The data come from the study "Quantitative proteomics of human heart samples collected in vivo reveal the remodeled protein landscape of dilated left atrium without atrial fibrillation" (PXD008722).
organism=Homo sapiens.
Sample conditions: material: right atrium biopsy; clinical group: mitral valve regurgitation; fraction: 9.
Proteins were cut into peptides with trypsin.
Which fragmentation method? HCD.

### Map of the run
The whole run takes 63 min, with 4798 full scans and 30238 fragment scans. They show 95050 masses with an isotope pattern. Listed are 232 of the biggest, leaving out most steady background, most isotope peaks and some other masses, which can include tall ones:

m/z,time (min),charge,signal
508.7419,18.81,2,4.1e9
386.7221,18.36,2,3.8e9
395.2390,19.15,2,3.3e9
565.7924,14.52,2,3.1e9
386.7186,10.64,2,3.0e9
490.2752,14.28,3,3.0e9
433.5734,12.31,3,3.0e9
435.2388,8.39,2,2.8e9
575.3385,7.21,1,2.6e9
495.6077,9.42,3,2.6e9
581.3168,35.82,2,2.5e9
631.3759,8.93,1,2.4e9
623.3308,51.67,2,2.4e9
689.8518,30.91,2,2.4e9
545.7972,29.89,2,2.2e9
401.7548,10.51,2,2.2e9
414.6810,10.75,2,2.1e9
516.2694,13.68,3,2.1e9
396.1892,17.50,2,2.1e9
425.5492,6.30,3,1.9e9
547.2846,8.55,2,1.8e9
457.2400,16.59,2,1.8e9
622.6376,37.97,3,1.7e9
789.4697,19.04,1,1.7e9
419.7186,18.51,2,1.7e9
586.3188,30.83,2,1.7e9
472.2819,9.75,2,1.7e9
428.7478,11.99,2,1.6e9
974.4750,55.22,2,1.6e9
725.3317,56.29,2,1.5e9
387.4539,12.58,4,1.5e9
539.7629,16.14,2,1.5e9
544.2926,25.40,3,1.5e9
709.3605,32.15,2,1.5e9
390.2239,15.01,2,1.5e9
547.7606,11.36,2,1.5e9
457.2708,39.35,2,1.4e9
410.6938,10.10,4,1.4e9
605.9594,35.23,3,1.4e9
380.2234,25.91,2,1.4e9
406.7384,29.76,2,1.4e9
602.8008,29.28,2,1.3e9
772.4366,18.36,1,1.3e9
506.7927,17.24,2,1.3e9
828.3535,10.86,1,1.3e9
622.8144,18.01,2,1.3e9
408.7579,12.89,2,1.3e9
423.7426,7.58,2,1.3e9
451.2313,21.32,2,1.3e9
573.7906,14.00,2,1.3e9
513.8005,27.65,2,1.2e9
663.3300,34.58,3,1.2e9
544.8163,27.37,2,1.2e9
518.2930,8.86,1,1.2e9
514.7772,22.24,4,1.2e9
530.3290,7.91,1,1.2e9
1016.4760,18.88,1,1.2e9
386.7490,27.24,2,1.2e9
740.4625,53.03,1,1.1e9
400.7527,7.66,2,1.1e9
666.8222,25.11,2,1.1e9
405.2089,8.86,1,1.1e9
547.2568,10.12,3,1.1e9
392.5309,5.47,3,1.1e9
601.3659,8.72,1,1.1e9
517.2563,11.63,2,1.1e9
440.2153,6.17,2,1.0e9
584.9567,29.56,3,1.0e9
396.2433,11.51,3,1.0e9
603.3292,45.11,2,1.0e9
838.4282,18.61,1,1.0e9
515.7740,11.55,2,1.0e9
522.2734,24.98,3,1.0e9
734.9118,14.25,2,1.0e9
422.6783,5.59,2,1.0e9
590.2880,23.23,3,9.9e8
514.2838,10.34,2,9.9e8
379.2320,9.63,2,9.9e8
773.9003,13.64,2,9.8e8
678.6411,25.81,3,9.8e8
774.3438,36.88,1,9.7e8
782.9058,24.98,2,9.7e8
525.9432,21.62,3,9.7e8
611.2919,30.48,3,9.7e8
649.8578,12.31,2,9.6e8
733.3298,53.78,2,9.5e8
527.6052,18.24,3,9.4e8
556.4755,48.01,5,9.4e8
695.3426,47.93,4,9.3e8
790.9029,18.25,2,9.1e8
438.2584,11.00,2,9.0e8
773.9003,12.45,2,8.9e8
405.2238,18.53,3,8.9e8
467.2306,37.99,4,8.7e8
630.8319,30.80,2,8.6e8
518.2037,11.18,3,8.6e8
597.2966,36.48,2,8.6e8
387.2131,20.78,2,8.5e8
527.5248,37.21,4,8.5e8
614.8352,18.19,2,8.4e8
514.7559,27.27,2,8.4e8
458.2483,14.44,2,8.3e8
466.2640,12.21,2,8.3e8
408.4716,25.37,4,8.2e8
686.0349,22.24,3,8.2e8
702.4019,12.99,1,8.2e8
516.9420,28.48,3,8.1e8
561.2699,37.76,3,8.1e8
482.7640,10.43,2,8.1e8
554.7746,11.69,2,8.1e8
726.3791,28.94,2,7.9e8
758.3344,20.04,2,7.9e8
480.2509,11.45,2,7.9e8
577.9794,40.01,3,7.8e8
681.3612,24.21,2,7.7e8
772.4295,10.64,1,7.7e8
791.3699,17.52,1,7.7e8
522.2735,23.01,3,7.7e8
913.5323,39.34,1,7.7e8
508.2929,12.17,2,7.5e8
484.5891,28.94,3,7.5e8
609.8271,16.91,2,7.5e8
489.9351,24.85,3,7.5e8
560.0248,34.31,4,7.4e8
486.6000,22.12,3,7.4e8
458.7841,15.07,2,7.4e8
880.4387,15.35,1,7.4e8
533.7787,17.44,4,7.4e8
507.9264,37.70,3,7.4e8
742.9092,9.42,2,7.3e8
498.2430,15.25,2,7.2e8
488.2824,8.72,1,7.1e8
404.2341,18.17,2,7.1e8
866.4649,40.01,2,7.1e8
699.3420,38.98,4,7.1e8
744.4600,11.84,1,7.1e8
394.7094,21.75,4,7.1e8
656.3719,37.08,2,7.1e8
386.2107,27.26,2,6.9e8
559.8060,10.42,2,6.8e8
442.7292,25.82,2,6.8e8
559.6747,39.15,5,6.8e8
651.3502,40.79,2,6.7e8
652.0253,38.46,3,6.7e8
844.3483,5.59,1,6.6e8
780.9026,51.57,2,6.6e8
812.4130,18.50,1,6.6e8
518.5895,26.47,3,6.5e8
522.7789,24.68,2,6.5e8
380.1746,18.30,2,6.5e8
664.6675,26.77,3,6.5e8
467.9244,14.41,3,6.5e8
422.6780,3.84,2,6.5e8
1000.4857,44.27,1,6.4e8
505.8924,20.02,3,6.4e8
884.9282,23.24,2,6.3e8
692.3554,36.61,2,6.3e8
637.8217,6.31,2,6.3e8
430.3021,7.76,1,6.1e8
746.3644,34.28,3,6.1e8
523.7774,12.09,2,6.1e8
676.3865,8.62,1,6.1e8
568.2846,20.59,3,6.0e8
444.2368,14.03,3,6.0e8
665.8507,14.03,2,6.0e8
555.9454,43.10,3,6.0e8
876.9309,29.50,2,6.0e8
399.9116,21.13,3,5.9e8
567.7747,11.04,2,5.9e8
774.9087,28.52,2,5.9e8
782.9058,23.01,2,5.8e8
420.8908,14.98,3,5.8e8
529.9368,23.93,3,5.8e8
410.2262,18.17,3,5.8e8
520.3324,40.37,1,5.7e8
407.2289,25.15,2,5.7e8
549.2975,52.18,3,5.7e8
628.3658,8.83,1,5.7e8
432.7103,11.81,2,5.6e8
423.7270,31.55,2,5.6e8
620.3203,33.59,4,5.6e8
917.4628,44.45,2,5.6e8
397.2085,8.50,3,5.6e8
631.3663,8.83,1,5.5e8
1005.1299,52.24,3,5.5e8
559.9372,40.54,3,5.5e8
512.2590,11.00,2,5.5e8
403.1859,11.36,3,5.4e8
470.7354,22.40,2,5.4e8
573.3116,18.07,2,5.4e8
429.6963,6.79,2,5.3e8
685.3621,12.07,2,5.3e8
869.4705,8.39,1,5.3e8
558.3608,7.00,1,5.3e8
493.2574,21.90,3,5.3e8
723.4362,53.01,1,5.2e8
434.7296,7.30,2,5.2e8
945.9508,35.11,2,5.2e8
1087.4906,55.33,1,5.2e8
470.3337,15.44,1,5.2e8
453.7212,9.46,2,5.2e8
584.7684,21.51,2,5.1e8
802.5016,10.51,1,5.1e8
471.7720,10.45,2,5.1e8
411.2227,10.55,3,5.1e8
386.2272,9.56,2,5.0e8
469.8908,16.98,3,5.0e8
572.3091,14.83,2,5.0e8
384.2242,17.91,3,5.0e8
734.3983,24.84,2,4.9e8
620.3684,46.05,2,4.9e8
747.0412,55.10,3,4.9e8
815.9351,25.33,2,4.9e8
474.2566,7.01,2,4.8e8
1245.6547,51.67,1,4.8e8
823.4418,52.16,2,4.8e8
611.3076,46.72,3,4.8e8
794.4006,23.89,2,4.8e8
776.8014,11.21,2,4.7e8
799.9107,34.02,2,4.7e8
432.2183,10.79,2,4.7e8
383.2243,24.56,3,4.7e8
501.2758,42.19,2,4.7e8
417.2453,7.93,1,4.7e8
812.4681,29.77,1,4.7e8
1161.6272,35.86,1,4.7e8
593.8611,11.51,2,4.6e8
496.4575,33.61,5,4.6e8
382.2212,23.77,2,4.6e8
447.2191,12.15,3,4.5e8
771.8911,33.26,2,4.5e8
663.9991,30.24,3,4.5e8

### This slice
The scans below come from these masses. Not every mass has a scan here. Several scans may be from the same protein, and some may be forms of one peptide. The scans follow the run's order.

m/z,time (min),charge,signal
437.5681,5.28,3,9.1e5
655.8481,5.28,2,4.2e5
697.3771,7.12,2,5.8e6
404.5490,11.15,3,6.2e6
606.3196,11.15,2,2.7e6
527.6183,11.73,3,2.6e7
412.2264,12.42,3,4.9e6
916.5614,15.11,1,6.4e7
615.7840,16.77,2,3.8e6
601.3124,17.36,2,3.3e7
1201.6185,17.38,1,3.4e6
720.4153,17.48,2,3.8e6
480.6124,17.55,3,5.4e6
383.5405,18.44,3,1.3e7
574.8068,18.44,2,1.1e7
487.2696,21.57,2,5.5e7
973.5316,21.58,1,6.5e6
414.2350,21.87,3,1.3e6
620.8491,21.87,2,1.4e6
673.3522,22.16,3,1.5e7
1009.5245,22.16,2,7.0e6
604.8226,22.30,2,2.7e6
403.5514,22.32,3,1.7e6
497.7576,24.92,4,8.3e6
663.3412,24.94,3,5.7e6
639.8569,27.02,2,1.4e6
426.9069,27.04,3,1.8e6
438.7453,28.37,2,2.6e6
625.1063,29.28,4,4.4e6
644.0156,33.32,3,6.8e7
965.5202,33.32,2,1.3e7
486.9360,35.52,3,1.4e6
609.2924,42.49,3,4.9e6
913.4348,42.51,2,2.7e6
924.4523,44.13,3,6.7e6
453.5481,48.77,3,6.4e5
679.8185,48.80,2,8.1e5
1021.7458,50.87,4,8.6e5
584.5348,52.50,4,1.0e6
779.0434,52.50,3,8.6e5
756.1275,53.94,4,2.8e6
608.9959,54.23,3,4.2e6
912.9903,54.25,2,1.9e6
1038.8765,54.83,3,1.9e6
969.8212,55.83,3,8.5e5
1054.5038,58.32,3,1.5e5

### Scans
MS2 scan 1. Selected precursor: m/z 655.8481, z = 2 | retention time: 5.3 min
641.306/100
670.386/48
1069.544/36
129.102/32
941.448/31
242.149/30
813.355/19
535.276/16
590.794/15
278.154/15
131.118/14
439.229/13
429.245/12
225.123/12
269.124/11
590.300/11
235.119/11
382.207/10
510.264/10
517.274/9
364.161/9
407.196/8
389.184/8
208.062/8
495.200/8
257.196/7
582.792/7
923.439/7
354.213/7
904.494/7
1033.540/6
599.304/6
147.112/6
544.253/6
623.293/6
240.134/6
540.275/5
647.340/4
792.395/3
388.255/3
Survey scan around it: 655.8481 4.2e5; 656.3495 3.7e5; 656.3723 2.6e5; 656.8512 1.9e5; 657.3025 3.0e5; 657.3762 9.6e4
Labelled peaks:
y1 147.11
y2 278.15
y3 407.20
y4 544.25
y5 641.31
y7 813.36
y8 941.45
y9 1069.54
y9(2+) 535.28
y10(2+) 599.30
b2 242.15
b6 670.39
b8 904.49
b9 1033.54
b9(2+) 517.27
b10(2+) 582.79
y1-H2O 129.10
y3-H2O 389.18
y5-H2O 623.29
y8-H2O 923.44
y10-H2O(2+) 590.30
y10-NH3(2+) 590.79
b2-NH3 225.12
internal-PH 235.12
internal-KK 257.20
internal-PHE 364.16
internal-KKGD 429.25
internal-PHEM 495.20
Candidate: IQKKGDPHEMK (99%)
Source protein: NADH dehydrogenase [ubiquinone] 1 alpha subcomplex subunit 10, mitochondrial (NDUFA10, O95299)

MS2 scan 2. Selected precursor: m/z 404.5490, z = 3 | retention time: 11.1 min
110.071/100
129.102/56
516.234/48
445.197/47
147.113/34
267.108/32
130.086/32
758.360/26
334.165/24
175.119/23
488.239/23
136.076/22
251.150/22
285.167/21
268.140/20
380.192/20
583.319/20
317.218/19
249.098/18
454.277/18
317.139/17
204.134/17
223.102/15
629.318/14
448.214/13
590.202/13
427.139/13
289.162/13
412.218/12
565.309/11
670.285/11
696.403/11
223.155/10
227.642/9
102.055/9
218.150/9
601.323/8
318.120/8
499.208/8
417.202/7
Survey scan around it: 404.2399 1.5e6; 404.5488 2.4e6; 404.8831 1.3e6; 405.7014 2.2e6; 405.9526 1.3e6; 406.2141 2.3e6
Labelled peaks:
y1 147.11
y2 204.13
y3 317.22
y4 454.28
y4(2+) 227.64
y5 583.32
y6 696.40
b2 317.14
b3 445.20
b3(2+) 223.10
b4 516.23
b5 629.32
b6 758.36
b7(2+) 448.21
y1-H2O 129.10
y1-NH3 130.09
y5-H2O 565.31
b4-NH3 499.21
a3 417.20
a4 488.24
a5 601.32
internal-HL-CO 223.16
internal-EH-H2O 249.10
internal-HL 251.15
internal-EH 267.11
internal-LEH 380.19
imm E 102.06
imm H 110.07
Candidate: RC[Carbamidomethyl]QALEHLGK (99%)
Source protein: Protein unc-45 homolog B (UNC45B, Q8IWX7)

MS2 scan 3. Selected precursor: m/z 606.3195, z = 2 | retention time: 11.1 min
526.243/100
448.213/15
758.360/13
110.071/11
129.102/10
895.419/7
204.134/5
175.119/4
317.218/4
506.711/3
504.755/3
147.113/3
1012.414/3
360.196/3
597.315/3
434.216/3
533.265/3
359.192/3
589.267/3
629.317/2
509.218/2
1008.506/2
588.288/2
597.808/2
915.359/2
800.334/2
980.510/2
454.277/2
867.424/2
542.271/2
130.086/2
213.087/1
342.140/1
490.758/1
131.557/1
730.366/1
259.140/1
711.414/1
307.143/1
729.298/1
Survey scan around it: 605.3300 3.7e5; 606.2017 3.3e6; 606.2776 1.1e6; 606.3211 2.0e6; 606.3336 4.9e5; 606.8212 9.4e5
Same neutral mass as scan 2, at another charge and at about the same time. The peaks in common include scan 2's b5, b6, b7(2+), y1, y2, y3 and y4.
Labelled peaks:
y1 147.11
y2 204.13
y3 317.22
y4 454.28
b5 629.32
b6 758.36
b7 895.42
b7(2+) 448.21
b8 1008.51
b8(2+) 504.76
b9(2+) 533.27
y1-H2O 129.10
y1-NH3 130.09
a6 730.37
a7 867.42
a8 980.51
precursor-H2O(2+) 597.32
precursor-NH3(2+) 597.81
imm H 110.07
Candidate: RC[Carbamidomethyl]QALEHLGK (99%)
Source protein: Protein unc-45 homolog B (UNC45B, Q8IWX7)

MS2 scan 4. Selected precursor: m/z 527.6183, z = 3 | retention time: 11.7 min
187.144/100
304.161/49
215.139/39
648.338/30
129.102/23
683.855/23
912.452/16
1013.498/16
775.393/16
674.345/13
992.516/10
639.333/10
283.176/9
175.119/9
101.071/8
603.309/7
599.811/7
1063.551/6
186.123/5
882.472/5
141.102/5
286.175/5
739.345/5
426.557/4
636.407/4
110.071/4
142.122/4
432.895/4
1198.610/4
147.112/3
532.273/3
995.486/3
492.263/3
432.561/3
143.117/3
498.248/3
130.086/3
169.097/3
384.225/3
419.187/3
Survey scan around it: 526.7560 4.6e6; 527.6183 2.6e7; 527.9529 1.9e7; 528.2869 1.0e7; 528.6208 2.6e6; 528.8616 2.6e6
Labelled peaks:
y1 175.12
y2 304.16
y3 419.19
y4 532.27
y5 603.31
y6 674.35
y7 775.39
y8 912.45
y9 1013.50
y11 1198.61
y11(2+) 599.81
y12(2+) 648.34
y12(3+) 432.56
y13(2+) 683.86
b2 215.14
b3 286.18
y9-H2O 995.49
y9-H2O(2+) 498.25
y12-H2O(2+) 639.33
a2 187.14
internal-AP-CO 141.10
internal-AP 169.10
internal-GK 186.12
internal-PGK 283.18
internal-PGKT 384.23
imm H 110.07
y12(3+)+i 432.90
Candidate: TIAPGKTHTAAIDER (99%)
Source protein: Serine/threonine-protein kinase Nek9 (NEK9, Q8TD19)

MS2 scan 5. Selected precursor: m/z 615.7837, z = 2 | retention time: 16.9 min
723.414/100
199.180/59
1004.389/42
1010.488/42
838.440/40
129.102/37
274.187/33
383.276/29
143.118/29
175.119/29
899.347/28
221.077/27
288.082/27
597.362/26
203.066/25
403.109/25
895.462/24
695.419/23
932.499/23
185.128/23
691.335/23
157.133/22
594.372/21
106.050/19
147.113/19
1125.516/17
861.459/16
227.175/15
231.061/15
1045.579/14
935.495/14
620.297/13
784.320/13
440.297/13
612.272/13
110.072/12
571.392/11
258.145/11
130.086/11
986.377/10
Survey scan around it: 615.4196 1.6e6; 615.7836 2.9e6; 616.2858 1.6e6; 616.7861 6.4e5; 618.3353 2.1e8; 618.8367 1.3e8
Labelled peaks:
y1 106.05
y2 221.08
y10 1004.39
b2 227.18
b3 383.28
b4 440.30
b6 594.37
b7 723.41
b8 838.44
b9 895.46
b10 1010.49
b11 1125.52
y2-H2O 203.07
y10-H2O 986.38
a2 199.18
a7 695.42
internal-DD 231.06
internal-N[Deamidated]GD 288.08
internal-N[Deamidated]GDD 403.11
Candidate: LIRGPGEN[Deamidated]GDDS (99%)
Source protein: Twinfilin-2 (TWF2, Q6IBS0)

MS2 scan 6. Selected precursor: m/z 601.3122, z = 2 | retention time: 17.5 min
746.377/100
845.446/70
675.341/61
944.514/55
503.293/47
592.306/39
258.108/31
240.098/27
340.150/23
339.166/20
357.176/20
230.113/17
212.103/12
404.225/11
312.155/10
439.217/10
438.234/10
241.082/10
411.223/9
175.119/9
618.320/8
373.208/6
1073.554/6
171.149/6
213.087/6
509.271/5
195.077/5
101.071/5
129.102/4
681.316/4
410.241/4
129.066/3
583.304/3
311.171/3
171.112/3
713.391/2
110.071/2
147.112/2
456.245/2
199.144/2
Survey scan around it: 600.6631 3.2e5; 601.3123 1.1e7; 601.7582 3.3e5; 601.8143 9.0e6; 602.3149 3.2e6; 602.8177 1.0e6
Labelled peaks:
y1 175.12
y4 404.23
y5 503.29
y6 618.32
y7 675.34
y8 746.38
y9 845.45
y10 944.51
y11 1073.55
b2 258.11
b3 357.18
b4 456.25
b2-H2O 240.10
b2-NH3 241.08
b3-H2O 339.17
b3-NH3 340.15
b4-H2O 438.23
b4-NH3 439.22
b5-H2O 509.27
b7-H2O 681.32
a1 101.07
a2 230.11
precursor-H2O(2+) 592.31
internal-AG 129.07
internal-VA 171.11
internal-VV-CO 171.15
internal-VV 199.14
Candidate: QEVVAGDVGTAR (99%)
Source protein: Xin actin-binding repeat-containing protein 1 (XIRP1, Q702N8)

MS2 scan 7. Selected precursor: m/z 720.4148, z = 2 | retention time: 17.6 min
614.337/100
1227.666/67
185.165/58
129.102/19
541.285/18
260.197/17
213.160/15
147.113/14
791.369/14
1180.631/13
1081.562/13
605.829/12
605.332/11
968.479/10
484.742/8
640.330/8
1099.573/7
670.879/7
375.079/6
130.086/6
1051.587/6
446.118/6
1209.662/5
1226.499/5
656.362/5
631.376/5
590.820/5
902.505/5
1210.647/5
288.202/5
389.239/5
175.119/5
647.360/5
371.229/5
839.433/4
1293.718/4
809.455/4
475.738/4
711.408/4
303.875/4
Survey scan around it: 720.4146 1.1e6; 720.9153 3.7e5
Labelled peaks:
y1 147.11
y2 260.20
y3 389.24
y5 631.38
y7 902.51
y10 1227.67
y10(2+) 614.34
y11(2+) 670.88
b2 213.16
b7 809.46
b9 1051.59
b10 1180.63
b10(2+) 590.82
b11 1293.72
b11(2+) 647.36
y1-H2O 129.10
y1-NH3 130.09
y3-H2O 371.23
y10-H2O 1209.66
y10-NH3 1210.65
y10-H2O(2+) 605.33
y10-NH3(2+) 605.83
a2 185.17
precursor-H2O(2+) 711.41
Candidate: VIPLDRDNKELK (99%)
Source protein: DNA damage-binding protein 1 (DDB1, Q16531)

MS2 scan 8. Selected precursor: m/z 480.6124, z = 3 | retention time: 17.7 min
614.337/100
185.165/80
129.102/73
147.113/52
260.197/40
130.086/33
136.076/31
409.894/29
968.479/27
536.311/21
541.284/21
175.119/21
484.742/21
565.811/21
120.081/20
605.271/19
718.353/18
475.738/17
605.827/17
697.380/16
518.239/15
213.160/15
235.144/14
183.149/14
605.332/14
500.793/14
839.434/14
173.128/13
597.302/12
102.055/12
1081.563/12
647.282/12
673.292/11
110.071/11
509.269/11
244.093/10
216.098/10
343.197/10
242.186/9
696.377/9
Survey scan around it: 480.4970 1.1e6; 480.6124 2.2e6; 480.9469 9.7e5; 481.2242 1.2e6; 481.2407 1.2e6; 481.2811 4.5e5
Same neutral mass as scan 7, at another charge and at about the same time. The peaks in common include scan 7's b2, y1, y2 and y10(2+).
Labelled peaks:
y1 147.11
y2 260.20
y8(2+) 509.27
y9(2+) 565.81
y10(2+) 614.34
y10(3+) 409.89
b2 213.16
y1-H2O 129.10
y1-NH3 130.09
y2-H2O 242.19
y10-H2O(2+) 605.33
y10-NH3(2+) 605.83
a2 185.17
internal-PLDRD 597.30
imm E 102.06
Candidate: VIPLDRDNKELK (90%)
Source protein: DNA damage-binding protein 1 (DDB1, Q16531)

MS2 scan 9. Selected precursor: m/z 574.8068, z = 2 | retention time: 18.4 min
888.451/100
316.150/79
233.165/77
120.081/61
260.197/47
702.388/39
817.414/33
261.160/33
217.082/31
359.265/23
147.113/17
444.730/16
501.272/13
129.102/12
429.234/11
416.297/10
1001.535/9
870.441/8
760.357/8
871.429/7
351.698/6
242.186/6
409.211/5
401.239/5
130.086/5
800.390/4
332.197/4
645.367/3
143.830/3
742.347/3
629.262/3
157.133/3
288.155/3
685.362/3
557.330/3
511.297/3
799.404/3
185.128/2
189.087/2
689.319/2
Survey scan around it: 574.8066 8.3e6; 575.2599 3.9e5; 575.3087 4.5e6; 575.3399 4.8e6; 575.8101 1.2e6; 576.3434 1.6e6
Labelled peaks:
y1 147.11
y2 260.20
y3 416.30
y5 645.37
y6 702.39
y6(2+) 351.70
y7 817.41
y7(2+) 409.21
y8 888.45
y8(2+) 444.73
y9 1001.54
y9(2+) 501.27
b2 261.16
b3 332.20
y1-H2O 129.10
y1-NH3 130.09
y2-H2O 242.19
y6-NH3 685.36
y7-H2O 799.40
y7-NH3 800.39
y8-H2O 870.44
y8-NH3 871.43
a2 233.17
internal-LA-CO 157.13
internal-LA 185.13
imm F 120.08
Candidate: FLADGNDRLK (99%)
Source protein: Protein unc-45 homolog B (UNC45B, Q8IWX7)

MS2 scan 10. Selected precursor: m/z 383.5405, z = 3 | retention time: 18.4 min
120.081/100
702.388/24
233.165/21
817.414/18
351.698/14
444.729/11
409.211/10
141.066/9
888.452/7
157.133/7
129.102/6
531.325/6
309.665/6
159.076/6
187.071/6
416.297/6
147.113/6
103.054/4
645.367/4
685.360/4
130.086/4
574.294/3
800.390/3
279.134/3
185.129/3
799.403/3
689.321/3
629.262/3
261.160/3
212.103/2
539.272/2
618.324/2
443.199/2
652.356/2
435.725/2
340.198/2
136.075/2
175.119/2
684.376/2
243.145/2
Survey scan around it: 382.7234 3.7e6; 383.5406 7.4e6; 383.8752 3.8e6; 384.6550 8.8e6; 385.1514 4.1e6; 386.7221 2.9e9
Same neutral mass as scan 9, in a different charge state and at about the same time. The peaks in common include scan 9's y3, y5, y6, y6(2+), y7, y7(2+), y8 and y8(2+).
Labelled peaks:
y1 147.11
y3 416.30
y4 531.33
y5 645.37
y6 702.39
y6(2+) 351.70
y7 817.41
y7(2+) 409.21
y8 888.45
y8(2+) 444.73
b2 261.16
y1-H2O 129.10
y1-NH3 130.09
y6-H2O 684.38
y6-NH3 685.36
y7-H2O 799.40
y7-NH3 800.39
y8-H2O(2+) 435.73
a2 233.17
internal-LA-CO 157.13
internal-AD-CO 159.08
internal-LA 185.13
internal-AD 187.07
internal-GNDR 443.20
imm F 120.08
Candidate: FLADGNDRLK (99%)
Source protein: Protein unc-45 homolog B (UNC45B, Q8IWX7)

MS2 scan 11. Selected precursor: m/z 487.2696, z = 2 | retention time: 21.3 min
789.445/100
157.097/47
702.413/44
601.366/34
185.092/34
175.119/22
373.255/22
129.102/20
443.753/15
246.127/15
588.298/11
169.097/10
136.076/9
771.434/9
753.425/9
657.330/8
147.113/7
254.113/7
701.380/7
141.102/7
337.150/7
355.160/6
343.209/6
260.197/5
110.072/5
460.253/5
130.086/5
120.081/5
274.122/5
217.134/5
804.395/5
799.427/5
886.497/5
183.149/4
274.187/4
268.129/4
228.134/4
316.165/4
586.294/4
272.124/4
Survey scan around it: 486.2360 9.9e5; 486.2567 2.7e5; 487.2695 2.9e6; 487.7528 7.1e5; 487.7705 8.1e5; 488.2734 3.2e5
Labelled peaks:
y1 175.12
y2 274.19
y3 373.26
y5 601.37
y6 702.41
y7 789.45
y8 886.50
y8(2+) 443.75
b2 185.09
b3 272.12
y7-H2O 771.43
b3-H2O 254.11
b4-H2O 355.16
a2 157.10
Candidate: SPSTIDVVR (99%)
Source protein: Xin actin-binding repeat-containing protein 1 (XIRP1, Q702N8)

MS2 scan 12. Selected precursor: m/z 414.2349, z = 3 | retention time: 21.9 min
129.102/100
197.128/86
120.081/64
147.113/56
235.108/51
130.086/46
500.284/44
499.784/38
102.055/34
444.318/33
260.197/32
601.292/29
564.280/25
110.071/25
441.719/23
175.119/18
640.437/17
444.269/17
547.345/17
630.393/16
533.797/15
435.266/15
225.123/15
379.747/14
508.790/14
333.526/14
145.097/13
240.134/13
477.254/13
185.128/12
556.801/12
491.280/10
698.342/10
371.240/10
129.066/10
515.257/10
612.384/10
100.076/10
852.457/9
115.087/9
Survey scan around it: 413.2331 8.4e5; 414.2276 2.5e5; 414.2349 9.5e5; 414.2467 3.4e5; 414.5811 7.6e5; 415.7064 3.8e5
Labelled peaks:
y1 147.11
y2 260.20
y5 630.39
y6(2+) 379.75
y7(2+) 444.27
y8(2+) 508.79
b2 225.12
b7(2+) 441.72
y1-H2O 129.10
y1-NH3 130.09
y5-H2O 612.38
y7-H2O(2+) 435.27
y8-H2O(2+) 499.78
a2 197.13
imm E 102.06
y8-H2O(2+)+i 500.28
Candidate: [Gln->pyro-Glu]-QLEEKDRVLK (99%)
Source protein: MICOS complex subunit MIC19 (CHCHD3, Q9NX63)
Apparently also in the isolation window: ATQKGDPVAILK (3+, m/z 414.25): y4 444.32, b6 601.29, y6 640.44, b7 698.34

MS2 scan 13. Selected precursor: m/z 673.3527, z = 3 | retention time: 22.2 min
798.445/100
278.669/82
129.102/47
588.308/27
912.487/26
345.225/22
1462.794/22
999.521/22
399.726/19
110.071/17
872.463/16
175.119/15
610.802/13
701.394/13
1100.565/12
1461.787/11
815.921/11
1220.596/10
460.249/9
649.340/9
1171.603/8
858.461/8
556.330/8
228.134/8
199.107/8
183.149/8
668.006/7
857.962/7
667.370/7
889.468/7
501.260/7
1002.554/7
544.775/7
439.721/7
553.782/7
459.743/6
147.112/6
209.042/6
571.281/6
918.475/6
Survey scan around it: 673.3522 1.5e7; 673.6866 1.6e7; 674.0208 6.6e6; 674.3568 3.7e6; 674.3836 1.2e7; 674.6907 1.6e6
Labelled peaks:
y1 175.12
y3 345.23
y4 460.25
y5 588.31
y6 701.39
y7 798.45
y7(2+) 399.73
y8 912.49
y9 999.52
y10 1100.57
y11 1171.60
b6 649.34
b9 918.48
b9(2+) 459.74
b11(2+) 553.78
b12 1220.60
b12(2+) 610.80
y5-NH3 571.28
b10-H2O(2+) 501.26
b11-H2O(2+) 544.78
internal-PT 199.11
imm H 110.07
Candidate: HKQGPTPTATSNPIQDGLR (98%)
Source protein: Xin actin-binding repeat-containing protein 1 (XIRP1, Q702N8)

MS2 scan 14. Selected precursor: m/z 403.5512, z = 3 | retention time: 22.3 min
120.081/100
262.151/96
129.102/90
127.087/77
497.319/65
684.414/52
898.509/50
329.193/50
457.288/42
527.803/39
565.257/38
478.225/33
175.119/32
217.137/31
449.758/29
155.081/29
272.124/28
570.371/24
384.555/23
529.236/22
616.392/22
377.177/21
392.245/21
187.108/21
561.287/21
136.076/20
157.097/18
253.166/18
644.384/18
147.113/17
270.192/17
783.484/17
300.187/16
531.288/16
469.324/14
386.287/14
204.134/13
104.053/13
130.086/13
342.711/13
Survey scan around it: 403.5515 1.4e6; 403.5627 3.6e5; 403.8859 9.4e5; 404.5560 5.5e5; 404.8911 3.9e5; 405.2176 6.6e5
Labelled peaks:
y1 175.12
y2 262.15
y3 377.18
y4 478.23
y5 565.26
b2 270.19
b4 497.32
b5 644.38
b2-NH3 253.17
b2-NH3(2+) 127.09
a4 469.32
a5 616.39
imm F 120.08
Candidate: LRVQFSTDSR (99%)
Source protein: Protein unc-45 homolog B (UNC45B, Q8IWX7)

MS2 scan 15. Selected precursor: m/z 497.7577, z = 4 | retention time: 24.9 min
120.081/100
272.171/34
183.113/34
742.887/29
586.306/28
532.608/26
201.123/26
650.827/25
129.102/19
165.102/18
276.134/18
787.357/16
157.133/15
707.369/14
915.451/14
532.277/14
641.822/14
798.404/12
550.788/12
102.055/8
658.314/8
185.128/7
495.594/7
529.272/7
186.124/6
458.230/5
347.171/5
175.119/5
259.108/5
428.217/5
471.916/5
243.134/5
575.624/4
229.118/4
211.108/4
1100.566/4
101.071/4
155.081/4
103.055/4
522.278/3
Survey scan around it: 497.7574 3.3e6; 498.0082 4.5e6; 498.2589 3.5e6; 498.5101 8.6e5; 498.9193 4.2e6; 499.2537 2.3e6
Labelled peaks:
y1 175.12
y2 272.17
y4 529.27
y5 658.31
y6 787.36
y7 915.45
y7(2+) 458.23
y8(2+) 522.28
y9 1100.57
y9(2+) 550.79
y10(2+) 586.31
y11(2+) 650.83
y12(2+) 707.37
y12(3+) 471.92
y13(2+) 742.89
y13(3+) 495.59
b2 229.12
y11-H2O(2+) 641.82
y14-NH3(2+) 798.40
b2-H2O 211.11
a1 102.06
a2 201.12
internal-AL-CO 157.13
internal-AL 185.13
internal-GK 186.12
internal-LE 243.13
internal-FQ 276.13
internal-FQA 347.17
imm Q 101.07
imm F 120.08
Candidate: EVFQALEAGKKEEQEPR (99%)
Source protein: Xin actin-binding repeat-containing protein 1 (XIRP1, Q702N8)

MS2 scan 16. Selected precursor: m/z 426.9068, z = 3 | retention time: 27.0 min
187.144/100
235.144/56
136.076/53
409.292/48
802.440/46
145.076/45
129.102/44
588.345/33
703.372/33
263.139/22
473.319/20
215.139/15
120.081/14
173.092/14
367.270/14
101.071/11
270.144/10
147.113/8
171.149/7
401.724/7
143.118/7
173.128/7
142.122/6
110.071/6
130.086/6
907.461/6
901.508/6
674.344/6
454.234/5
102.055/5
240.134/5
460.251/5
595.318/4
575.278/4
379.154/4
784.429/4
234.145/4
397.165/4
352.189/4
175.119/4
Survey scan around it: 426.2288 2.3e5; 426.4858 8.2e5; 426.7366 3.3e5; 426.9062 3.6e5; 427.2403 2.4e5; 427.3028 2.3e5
Labelled peaks:
y1 147.11
y4 473.32
y5 588.35
y6 703.37
y6(2+) 352.19
y7 802.44
y7(2+) 401.72
y8 901.51
b2 215.14
y1-H2O 129.10
y1-NH3 130.09
y7-H2O 784.43
a2 187.14
internal-YV-CO 235.14
internal-YV 263.14
imm Y 136.08
Candidate: TIYVVDN[Deamidated]GLRK (99%)
Source protein: Protein unc-45 homolog B (UNC45B, Q8IWX7)

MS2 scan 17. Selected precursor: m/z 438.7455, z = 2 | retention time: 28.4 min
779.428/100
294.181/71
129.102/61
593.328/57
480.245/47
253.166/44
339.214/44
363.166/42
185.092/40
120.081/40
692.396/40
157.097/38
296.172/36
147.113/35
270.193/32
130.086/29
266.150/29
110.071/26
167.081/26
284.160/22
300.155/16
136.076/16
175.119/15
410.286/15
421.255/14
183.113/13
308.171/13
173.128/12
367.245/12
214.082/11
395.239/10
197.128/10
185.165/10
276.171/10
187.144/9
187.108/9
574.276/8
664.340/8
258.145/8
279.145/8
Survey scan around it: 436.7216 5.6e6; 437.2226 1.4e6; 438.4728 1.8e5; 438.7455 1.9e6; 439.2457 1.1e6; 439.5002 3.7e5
Labelled peaks: no assignments
Candidate: not identified

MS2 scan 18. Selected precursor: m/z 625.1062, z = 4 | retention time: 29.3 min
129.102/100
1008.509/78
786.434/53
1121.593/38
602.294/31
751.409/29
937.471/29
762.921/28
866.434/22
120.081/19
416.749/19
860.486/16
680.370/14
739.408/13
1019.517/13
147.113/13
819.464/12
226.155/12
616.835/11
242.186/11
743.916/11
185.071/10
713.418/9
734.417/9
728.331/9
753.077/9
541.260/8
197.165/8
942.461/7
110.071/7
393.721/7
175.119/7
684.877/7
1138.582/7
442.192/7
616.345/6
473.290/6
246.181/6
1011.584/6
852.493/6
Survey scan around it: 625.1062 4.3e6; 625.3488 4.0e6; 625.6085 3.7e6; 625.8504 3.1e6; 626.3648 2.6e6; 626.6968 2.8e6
Labelled peaks: no assignments
Candidate: none found

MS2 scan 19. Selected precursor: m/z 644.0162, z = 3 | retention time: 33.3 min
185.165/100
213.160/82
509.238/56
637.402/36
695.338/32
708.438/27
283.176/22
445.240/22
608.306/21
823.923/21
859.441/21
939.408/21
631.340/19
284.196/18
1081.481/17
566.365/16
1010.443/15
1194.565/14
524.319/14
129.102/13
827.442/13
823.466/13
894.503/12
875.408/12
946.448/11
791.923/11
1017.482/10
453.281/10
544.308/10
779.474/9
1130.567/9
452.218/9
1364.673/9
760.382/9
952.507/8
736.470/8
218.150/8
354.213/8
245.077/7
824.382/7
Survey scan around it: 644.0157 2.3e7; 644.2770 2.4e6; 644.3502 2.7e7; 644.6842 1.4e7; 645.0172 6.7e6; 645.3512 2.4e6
Labelled peaks:
y2 218.15
y4 452.22
y5 509.24
y6 608.31
y7 695.34
y8 824.38
y9 939.41
y10 1010.44
y11 1081.48
y12 1194.57
y14 1364.67
y17(2+) 823.92
y18(2+) 859.44
b2 213.16
b3 284.20
b6 566.37
b8 736.47
y1-H2O 129.10
y5-CH4SO 445.24
y6-CH4SO 544.31
y7-CH4SO 631.34
y8-CH4SO 760.38
y9-CH4SO 875.41
y10-CH4SO 946.45
y11-CH4SO 1017.48
y12-CH4SO 1130.57
y17-CH4SO(2+) 791.92
y18-CH4SO(2+) 827.44
a2 185.17
internal-DE 245.08
internal-PGK 283.18
internal-APGK 354.21
internal-PGKGI 453.28
Candidate: IVAPGKGILAADESVGSM[Oxidation]AK (99%)
Source protein: Fructose-bisphosphate aldolase C (ALDOC, P09972)

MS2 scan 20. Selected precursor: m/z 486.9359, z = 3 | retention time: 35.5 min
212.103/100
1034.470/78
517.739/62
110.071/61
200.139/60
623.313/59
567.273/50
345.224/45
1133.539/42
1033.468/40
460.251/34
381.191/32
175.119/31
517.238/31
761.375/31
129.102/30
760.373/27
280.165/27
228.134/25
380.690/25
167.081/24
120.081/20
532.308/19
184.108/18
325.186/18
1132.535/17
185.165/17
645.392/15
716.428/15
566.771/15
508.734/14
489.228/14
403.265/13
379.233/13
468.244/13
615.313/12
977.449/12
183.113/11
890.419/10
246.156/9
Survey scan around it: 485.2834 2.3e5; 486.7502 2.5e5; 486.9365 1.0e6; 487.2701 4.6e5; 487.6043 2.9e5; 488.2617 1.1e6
Labelled peaks:
y4 403.27
y5 532.31
y6 645.39
y7 716.43
b4 468.24
b5 615.31
y1-H2O 129.10
imm F 120.08
Candidate: [Gln->pyro-Glu]-QKEVFQALEAGKK (90%)
Source protein: Xin actin-binding repeat-containing protein 1 (XIRP1, Q702N8)

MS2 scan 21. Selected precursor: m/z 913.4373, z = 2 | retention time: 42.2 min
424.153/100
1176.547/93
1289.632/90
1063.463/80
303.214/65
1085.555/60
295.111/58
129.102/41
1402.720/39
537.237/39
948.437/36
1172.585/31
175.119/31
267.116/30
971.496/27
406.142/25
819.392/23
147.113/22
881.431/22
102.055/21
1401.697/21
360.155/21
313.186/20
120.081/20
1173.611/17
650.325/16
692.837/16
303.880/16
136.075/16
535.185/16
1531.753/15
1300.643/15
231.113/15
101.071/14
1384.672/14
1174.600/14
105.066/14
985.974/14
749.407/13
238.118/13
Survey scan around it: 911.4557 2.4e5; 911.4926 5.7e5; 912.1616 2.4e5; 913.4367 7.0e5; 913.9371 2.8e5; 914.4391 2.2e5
Labelled peaks:
y1 175.12
y2 303.21
y7 819.39
y8 948.44
y9 1063.46
y10 1176.55
y11 1289.63
y12 1402.72
y13 1531.75
b2 295.11
b3 424.15
b4 537.24
b5 650.33
b2-CH4SO 231.11
b3-CH4SO 360.16
b3-H2O 406.14
a2 267.12
precursor-CH4SO(2+) 881.43
imm E 102.06
imm F 120.08
Candidate: M[Oxidation]FEILLDENSEADKR (99%)
Source protein: Protein unc-45 homolog B (UNC45B, Q8IWX7)

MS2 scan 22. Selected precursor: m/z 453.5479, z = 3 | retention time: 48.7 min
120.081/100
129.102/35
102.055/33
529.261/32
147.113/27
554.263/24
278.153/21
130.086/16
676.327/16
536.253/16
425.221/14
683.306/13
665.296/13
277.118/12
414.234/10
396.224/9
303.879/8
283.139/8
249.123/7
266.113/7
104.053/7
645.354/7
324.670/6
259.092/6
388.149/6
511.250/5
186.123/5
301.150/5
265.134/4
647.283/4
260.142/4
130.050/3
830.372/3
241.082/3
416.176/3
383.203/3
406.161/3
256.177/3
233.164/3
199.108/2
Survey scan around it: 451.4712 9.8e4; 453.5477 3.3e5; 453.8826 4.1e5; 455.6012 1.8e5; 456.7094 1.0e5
Labelled peaks:
y1 147.11
y2 278.15
y3 425.22
y4 554.26
y5 683.31
y6 830.37
b3 301.15
b4 414.23
b5 529.26
b5(2+) 265.13
b6 676.33
y1-H2O 129.10
y1-NH3 130.09
y2-H2O 260.14
y4-H2O 536.25
y5-H2O 665.30
b3-H2O 283.14
b4-H2O 396.22
b4-NH3(2+) 199.11
b5-H2O 511.25
internal-GK 186.12
internal-EE-H2O 241.08
internal-FE-CO 249.12
internal-EE 259.09
internal-FE 277.12
internal-FEE-H2O 388.15
internal-FEE 406.16
imm E 102.06
imm M 104.05
imm F 120.08
Candidate: DGKLDFEEFMK (99%)
Source protein: Mitochondrial adenyl nucleotide antiporter SLC25A24 (SLC25A24, Q6NUK1)

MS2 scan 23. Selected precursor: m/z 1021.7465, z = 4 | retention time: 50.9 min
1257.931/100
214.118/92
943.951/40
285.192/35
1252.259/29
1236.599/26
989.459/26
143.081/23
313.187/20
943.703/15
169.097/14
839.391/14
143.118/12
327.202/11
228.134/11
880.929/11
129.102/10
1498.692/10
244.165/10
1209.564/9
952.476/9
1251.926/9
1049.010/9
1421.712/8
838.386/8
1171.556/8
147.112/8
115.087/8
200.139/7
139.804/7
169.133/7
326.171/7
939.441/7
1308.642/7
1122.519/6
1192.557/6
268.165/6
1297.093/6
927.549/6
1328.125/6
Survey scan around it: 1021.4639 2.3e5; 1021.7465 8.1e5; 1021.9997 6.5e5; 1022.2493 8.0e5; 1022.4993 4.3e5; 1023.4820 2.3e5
Labelled peaks:
y1 147.11
y7 839.39
y8 952.48
y11 1308.64
y18(2+) 1049.01
y23(2+) 1328.13
y30(3+) 1192.56
y32(3+) 1257.93
b2 143.08
b3 214.12
b4 313.19
y1-H2O 129.10
a2 115.09
a4 285.19
internal-VQ-CO 200.14
internal-VQ 228.13
internal-AVP 268.17
internal-PVE 326.17
Candidate: AAAVPVEFQEHHLSEVQN[Deamidated]MASEEKLEQVLSSM[Oxidation]KENK (60%) or AAAVPVEFQEHHLSEVQ[Deamidated]NMASEEKLEQVLSSM[Oxidation]KENK (20%) or something else (20%)
Source protein: Isocitrate dehydrogenase [NAD] subunit beta, mitochondrial (IDH3B, O43837), if the peptide is right

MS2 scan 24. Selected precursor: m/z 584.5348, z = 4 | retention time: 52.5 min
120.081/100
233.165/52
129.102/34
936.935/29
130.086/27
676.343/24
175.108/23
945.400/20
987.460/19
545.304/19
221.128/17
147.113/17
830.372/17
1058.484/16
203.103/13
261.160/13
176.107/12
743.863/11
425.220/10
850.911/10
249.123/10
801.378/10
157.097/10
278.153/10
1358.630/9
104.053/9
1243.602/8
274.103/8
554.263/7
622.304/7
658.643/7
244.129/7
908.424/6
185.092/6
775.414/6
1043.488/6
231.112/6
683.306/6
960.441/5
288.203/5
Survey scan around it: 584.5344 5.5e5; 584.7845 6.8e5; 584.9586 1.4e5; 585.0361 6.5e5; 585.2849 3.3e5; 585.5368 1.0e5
Relative to scan 22, the neutral mass is about 976.49 Da heavier. Shared peaks include scan 22's y1, y2, y3, y4, y5 and y6.
Labelled peaks:
y1 147.11
y2 278.15
y3 425.22
y4 554.26
y5 683.31
y6 830.37
y7 945.40
y8 1058.48
y10 1243.60
y10(2+) 622.30
y11 1358.63
y12(2+) 743.86
y13(2+) 801.38
y14(2+) 850.91
y15(2+) 908.42
y16(2+) 936.94
y17(2+) 987.46
y17(3+) 658.64
b2 261.16
y1-H2O 129.10
y1-NH3 130.09
a2 233.17
internal-TT-CO 175.11
internal-TT-H2O 185.09
internal-TT 203.10
internal-FT-CO 221.13
internal-FT-H2O 231.11
internal-N[Deamidated]K 244.13
internal-FT 249.12
internal-TGD 274.10
imm M 104.05
imm F 120.08
Candidate: IFTTGDVN[Deamidated]KDGKLDFEEFMK (98%)
Source protein: Mitochondrial adenyl nucleotide antiporter SLC25A24 (SLC25A24, Q6NUK1)

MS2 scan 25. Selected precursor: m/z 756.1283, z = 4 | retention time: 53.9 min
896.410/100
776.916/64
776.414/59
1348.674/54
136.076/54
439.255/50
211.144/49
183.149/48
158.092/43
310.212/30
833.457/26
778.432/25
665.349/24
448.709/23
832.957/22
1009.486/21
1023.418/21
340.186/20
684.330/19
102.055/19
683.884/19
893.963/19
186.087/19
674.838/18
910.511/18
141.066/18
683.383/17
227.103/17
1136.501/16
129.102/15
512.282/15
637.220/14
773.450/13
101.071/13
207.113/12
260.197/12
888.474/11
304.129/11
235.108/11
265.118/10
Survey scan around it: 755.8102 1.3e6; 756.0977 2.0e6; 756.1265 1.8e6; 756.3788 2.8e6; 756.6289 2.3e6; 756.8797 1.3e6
Labelled peaks:
y2 260.20
y4 512.28
y6 684.33
y8 896.41
y8(2+) 448.71
y9 1009.49
y12 1348.67
y12(2+) 674.84
y16(2+) 893.96
b2 235.11
b9 1023.42
b10 1136.50
y1-H2O 129.10
b3-H2O 304.13
a2 207.11
internal-IVP 310.21
internal-PEI 340.19
internal-PIVE 439.26
internal-PDGDHD 637.22
internal-PIVEPE 665.35
imm Q 101.07
imm E 102.06
imm Y 136.08
Candidate: YASIC[Carbamidomethyl]QQN[Deamidated]GIVPIVEPEILPDGDHDLK (70%) or YASIC[Carbamidomethyl]QQ[Deamidated]NGIVPIVEPEILPDGDHDLK (10%) or YASIC[Carbamidomethyl]Q[Deamidated]QNGIVPIVEPEILPDGDHDLK (10%) or something else (10%)
Source protein: Fructose-bisphosphate aldolase C (ALDOC, P09972) (or a close relative)

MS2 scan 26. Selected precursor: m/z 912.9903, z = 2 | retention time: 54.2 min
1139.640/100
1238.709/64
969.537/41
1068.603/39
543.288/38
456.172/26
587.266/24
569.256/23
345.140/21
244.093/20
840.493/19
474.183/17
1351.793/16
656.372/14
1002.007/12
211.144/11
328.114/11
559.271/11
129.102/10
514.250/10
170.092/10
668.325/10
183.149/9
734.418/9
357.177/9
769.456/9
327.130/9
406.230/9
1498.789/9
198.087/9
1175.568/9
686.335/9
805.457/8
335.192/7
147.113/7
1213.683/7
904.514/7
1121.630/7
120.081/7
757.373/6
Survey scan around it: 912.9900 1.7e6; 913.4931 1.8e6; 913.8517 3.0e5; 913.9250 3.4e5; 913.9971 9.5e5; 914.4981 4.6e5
Labelled peaks:
y1 147.11
y3 335.19
y4 406.23
y5 543.29
y6 656.37
y7 769.46
y8 840.49
y9 969.54
y10 1068.60
y11 1139.64
y12 1238.71
y13 1351.79
b4 474.18
b5 587.27
b6 686.34
b7 757.37
y1-H2O 129.10
y11-H2O 1121.63
b3-H2O 328.11
b4-H2O 456.17
b5-H2O 569.26
b6-H2O 668.33
a5 559.27
internal-DQ 244.09
internal-TDQ-H2O 327.13
internal-TDQ 345.14
internal-DQL 357.18
Candidate: ETDQLVAVEALIHASTK (99%)
Source protein: Protein unc-45 homolog B (UNC45B, Q8IWX7)

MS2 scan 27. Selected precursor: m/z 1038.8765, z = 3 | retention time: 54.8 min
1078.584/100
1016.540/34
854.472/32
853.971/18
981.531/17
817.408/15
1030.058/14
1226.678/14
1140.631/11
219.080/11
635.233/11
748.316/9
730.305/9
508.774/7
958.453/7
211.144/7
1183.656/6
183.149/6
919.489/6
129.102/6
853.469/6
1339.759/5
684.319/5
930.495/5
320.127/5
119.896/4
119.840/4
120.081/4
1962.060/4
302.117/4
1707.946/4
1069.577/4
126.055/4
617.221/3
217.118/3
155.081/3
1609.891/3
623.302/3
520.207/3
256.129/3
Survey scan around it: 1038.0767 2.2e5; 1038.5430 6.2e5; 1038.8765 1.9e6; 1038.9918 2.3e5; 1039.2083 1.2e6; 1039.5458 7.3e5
Labelled peaks:
y8 919.49
y9 1016.54
y9(2+) 508.77
y11 1226.68
y12 1339.76
y18 1962.06
y18(2+) 981.53
y19(2+) 1030.06
y20(2+) 1078.58
y22(2+) 1183.66
b2 219.08
b3 320.13
b5 520.21
b6 635.23
b7 748.32
b9 958.45
y1-H2O 129.10
y2-NH3 217.12
y20-H2O(2+) 1069.58
b2-CH4SO 155.08
b3-CH4SO 256.13
b3-H2O 302.12
b6-H2O 617.22
b7-CH4SO 684.32
b7-H2O 730.31
internal-LP-CO 183.15
internal-LP 211.14
internal-PPALED 623.30
imm F 120.08
Candidate: M[Oxidation]ATAEDLPLPPPPALEDLPLPPPKESFSK isolated at M+1 (90%)
Source protein: Xin actin-binding repeat-containing protein 1 (XIRP1, Q702N8)

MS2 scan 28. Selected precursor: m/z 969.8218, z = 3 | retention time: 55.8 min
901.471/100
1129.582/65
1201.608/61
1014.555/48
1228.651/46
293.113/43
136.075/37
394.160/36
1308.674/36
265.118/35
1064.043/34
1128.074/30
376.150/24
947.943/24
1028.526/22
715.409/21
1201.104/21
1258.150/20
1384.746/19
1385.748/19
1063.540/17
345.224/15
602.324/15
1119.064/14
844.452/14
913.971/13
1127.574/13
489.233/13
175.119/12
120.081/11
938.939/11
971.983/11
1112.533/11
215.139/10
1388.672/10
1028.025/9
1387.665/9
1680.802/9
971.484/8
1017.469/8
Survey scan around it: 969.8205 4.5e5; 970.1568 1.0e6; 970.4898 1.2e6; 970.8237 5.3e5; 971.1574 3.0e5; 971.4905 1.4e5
Labelled peaks:
y1 175.12
y3 345.22
y5 602.32
y6 715.41
y7 844.45
y8 901.47
y9 1014.56
y10 1129.58
y11 1228.65
y13 1384.75
y17(2+) 913.97
y18(2+) 971.48
y19(2+) 1028.03
y20(2+) 1063.54
y21(2+) 1127.57
y22(2+) 1201.10
b2 293.11
b3 394.16
y21-NH3(2+) 1119.06
b3-H2O 376.15
b4-H2O 489.23
b17-NH3(2+) 938.94
a2 265.12
internal-TL 215.14
imm F 120.08
imm Y 136.08
y18(2+)+i 971.98
y19(2+)+i 1028.53
y20(2+)+i 1064.04
y21(2+)+i 1128.07
y13+i 1385.75
Candidate: YETLFQALDRNGDGVVDIGELQEGLR (99%)
Source protein: Mitochondrial adenyl nucleotide antiporter SLC25A24 (SLC25A24, Q6NUK1)

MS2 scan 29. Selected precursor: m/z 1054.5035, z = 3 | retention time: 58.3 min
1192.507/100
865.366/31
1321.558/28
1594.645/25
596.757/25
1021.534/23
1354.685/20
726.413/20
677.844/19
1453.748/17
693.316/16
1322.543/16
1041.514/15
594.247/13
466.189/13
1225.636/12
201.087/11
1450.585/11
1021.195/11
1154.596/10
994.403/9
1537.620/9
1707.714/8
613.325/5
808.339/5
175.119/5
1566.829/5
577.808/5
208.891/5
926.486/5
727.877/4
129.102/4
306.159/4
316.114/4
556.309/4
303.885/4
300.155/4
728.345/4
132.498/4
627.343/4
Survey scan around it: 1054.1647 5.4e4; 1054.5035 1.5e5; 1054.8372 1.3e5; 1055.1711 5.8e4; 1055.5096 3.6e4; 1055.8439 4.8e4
Labelled peaks:
y1 175.12
y2 306.16
y3 466.19
y4 594.25
y5 693.32
y6 808.34
y7 865.37
y8 994.40
y10 1192.51
y10(2+) 596.76
y11 1321.56
y12 1450.59
y13 1537.62
y14 1594.65
y15 1707.71
b5 556.31
b6 627.34
b7 726.41
b9 926.49
b10 1041.51
b11 1154.60
b11(2+) 577.81
b12 1225.64
b12(2+) 613.33
b13 1354.69
b13(2+) 677.84
b14 1453.75
b15 1566.83
internal-AE 201.09
internal-EAV 300.16
internal-AED 316.11
Candidate: KNLAEAVAEDLAEVLGSEEPTEGDVQC[Carbamidomethyl]MR isolated at M+1 (99%)
Source protein: Xin actin-binding repeat-containing protein 1 (XIRP1, Q702N8)

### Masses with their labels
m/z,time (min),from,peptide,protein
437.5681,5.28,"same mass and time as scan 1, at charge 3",IQKKGDPHEMK,NDUFA10
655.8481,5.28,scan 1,IQKKGDPHEMK,NDUFA10
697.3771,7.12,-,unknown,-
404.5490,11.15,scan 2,RC[Carbamidomethyl]QALEHLGK,UNC45B
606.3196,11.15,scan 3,RC[Carbamidomethyl]QALEHLGK,UNC45B
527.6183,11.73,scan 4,TIAPGKTHTAAIDER,NEK9
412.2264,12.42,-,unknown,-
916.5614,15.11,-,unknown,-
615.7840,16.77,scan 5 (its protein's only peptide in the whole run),LIRGPGEN[Deamidated]GDDS,TWF2 (rests on one peptide)
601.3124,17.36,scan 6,QEVVAGDVGTAR,XIRP1
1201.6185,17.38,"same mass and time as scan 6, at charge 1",QEVVAGDVGTAR,XIRP1
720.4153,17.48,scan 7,VIPLDRDNKELK,DDB1
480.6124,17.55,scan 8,VIPLDRDNKELK,DDB1
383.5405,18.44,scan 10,FLADGNDRLK,UNC45B
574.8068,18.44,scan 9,FLADGNDRLK,UNC45B
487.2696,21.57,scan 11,SPSTIDVVR,XIRP1
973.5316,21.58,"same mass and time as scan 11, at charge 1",SPSTIDVVR,XIRP1
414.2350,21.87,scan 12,[Gln->pyro-Glu]-QLEEKDRVLK,CHCHD3
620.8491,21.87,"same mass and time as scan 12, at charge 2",[Gln->pyro-Glu]-QLEEKDRVLK,CHCHD3
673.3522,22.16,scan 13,HKQGPTPTATSNPIQDGLR,XIRP1
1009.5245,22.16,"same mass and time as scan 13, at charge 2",HKQGPTPTATSNPIQDGLR,XIRP1
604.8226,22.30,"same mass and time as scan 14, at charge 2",LRVQFSTDSR,UNC45B
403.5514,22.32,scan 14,LRVQFSTDSR,UNC45B
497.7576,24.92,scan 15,EVFQALEAGKKEEQEPR,XIRP1
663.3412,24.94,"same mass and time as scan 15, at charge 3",EVFQALEAGKKEEQEPR,XIRP1
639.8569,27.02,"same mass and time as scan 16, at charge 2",TIYVVDN[Deamidated]GLRK,UNC45B
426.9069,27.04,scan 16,TIYVVDN[Deamidated]GLRK,UNC45B
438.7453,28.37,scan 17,unknown,-
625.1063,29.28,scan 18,unknown,-
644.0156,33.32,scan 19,IVAPGKGILAADESVGSM[Oxidation]AK,ALDOC
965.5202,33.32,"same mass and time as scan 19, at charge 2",IVAPGKGILAADESVGSM[Oxidation]AK,ALDOC
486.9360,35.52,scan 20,[Gln->pyro-Glu]-QKEVFQALEAGKK,XIRP1
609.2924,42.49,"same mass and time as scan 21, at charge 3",M[Oxidation]FEILLDENSEADKR,UNC45B
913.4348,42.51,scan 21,M[Oxidation]FEILLDENSEADKR,UNC45B
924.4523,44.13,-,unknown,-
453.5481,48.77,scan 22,DGKLDFEEFMK,SLC25A24
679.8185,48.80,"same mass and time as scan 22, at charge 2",DGKLDFEEFMK,SLC25A24
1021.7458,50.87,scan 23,AAAVPVEFQEHHLSEVQN[Deamidated]MASEEKLEQVLSSM[Oxidation]KENK (uncertain),"IDH3B, if the peptide is right"
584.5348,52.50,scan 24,IFTTGDVN[Deamidated]KDGKLDFEEFMK,SLC25A24
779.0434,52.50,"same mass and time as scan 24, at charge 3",IFTTGDVN[Deamidated]KDGKLDFEEFMK,SLC25A24
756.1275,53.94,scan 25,YASIC[Carbamidomethyl]QQN[Deamidated]GIVPIVEPEILPDGDHDLK (site uncertain),ALDOC (or a close relative)
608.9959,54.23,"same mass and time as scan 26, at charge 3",ETDQLVAVEALIHASTK,UNC45B
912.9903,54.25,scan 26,ETDQLVAVEALIHASTK,UNC45B
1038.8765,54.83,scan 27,M[Oxidation]ATAEDLPLPPPPALEDLPLPPPKESFSK isolated at M+1,XIRP1
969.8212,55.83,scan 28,YETLFQALDRNGDGVVDIGELQEGLR,SLC25A24
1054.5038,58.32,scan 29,KNLAEAVAEDLAEVLGSEEPTEGDVQC[Carbamidomethyl]MR isolated at M+1,XIRP1

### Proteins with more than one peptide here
- Scans 2, 3, 9, 10, 14, 16, 21 and 26: 6 peptides of Protein unc-45 homolog B (UNC45B, Q8IWX7). These scans cover residues 83-92, 128-137, 141-155, 320-330, 435-451 and 798-807 of its 931 residues.
- Scans 6, 11, 13, 15, 20, 27 and 29: 7 peptides of Xin actin-binding repeat-containing protein 1 (XIRP1, Q702N8). These scans cover residues 16-44, 67-95, 527-535, 540-551, 696-714 and 1076-1094 of its 1843 residues.
- Scans 19 and 25: 2 peptides of Fructose-bisphosphate aldolase C (ALDOC, P09972). These scans cover residues 23-42 and 174-200 of its 364 residues. 1 of the peptides could also come from a close relative.
- Scans 22, 24 and 28: 3 peptides of Mitochondrial adenyl nucleotide antiporter SLC25A24 (SLC25A24, Q6NUK1). These scans cover residues 24-49 and 63-82 of its 477 residues.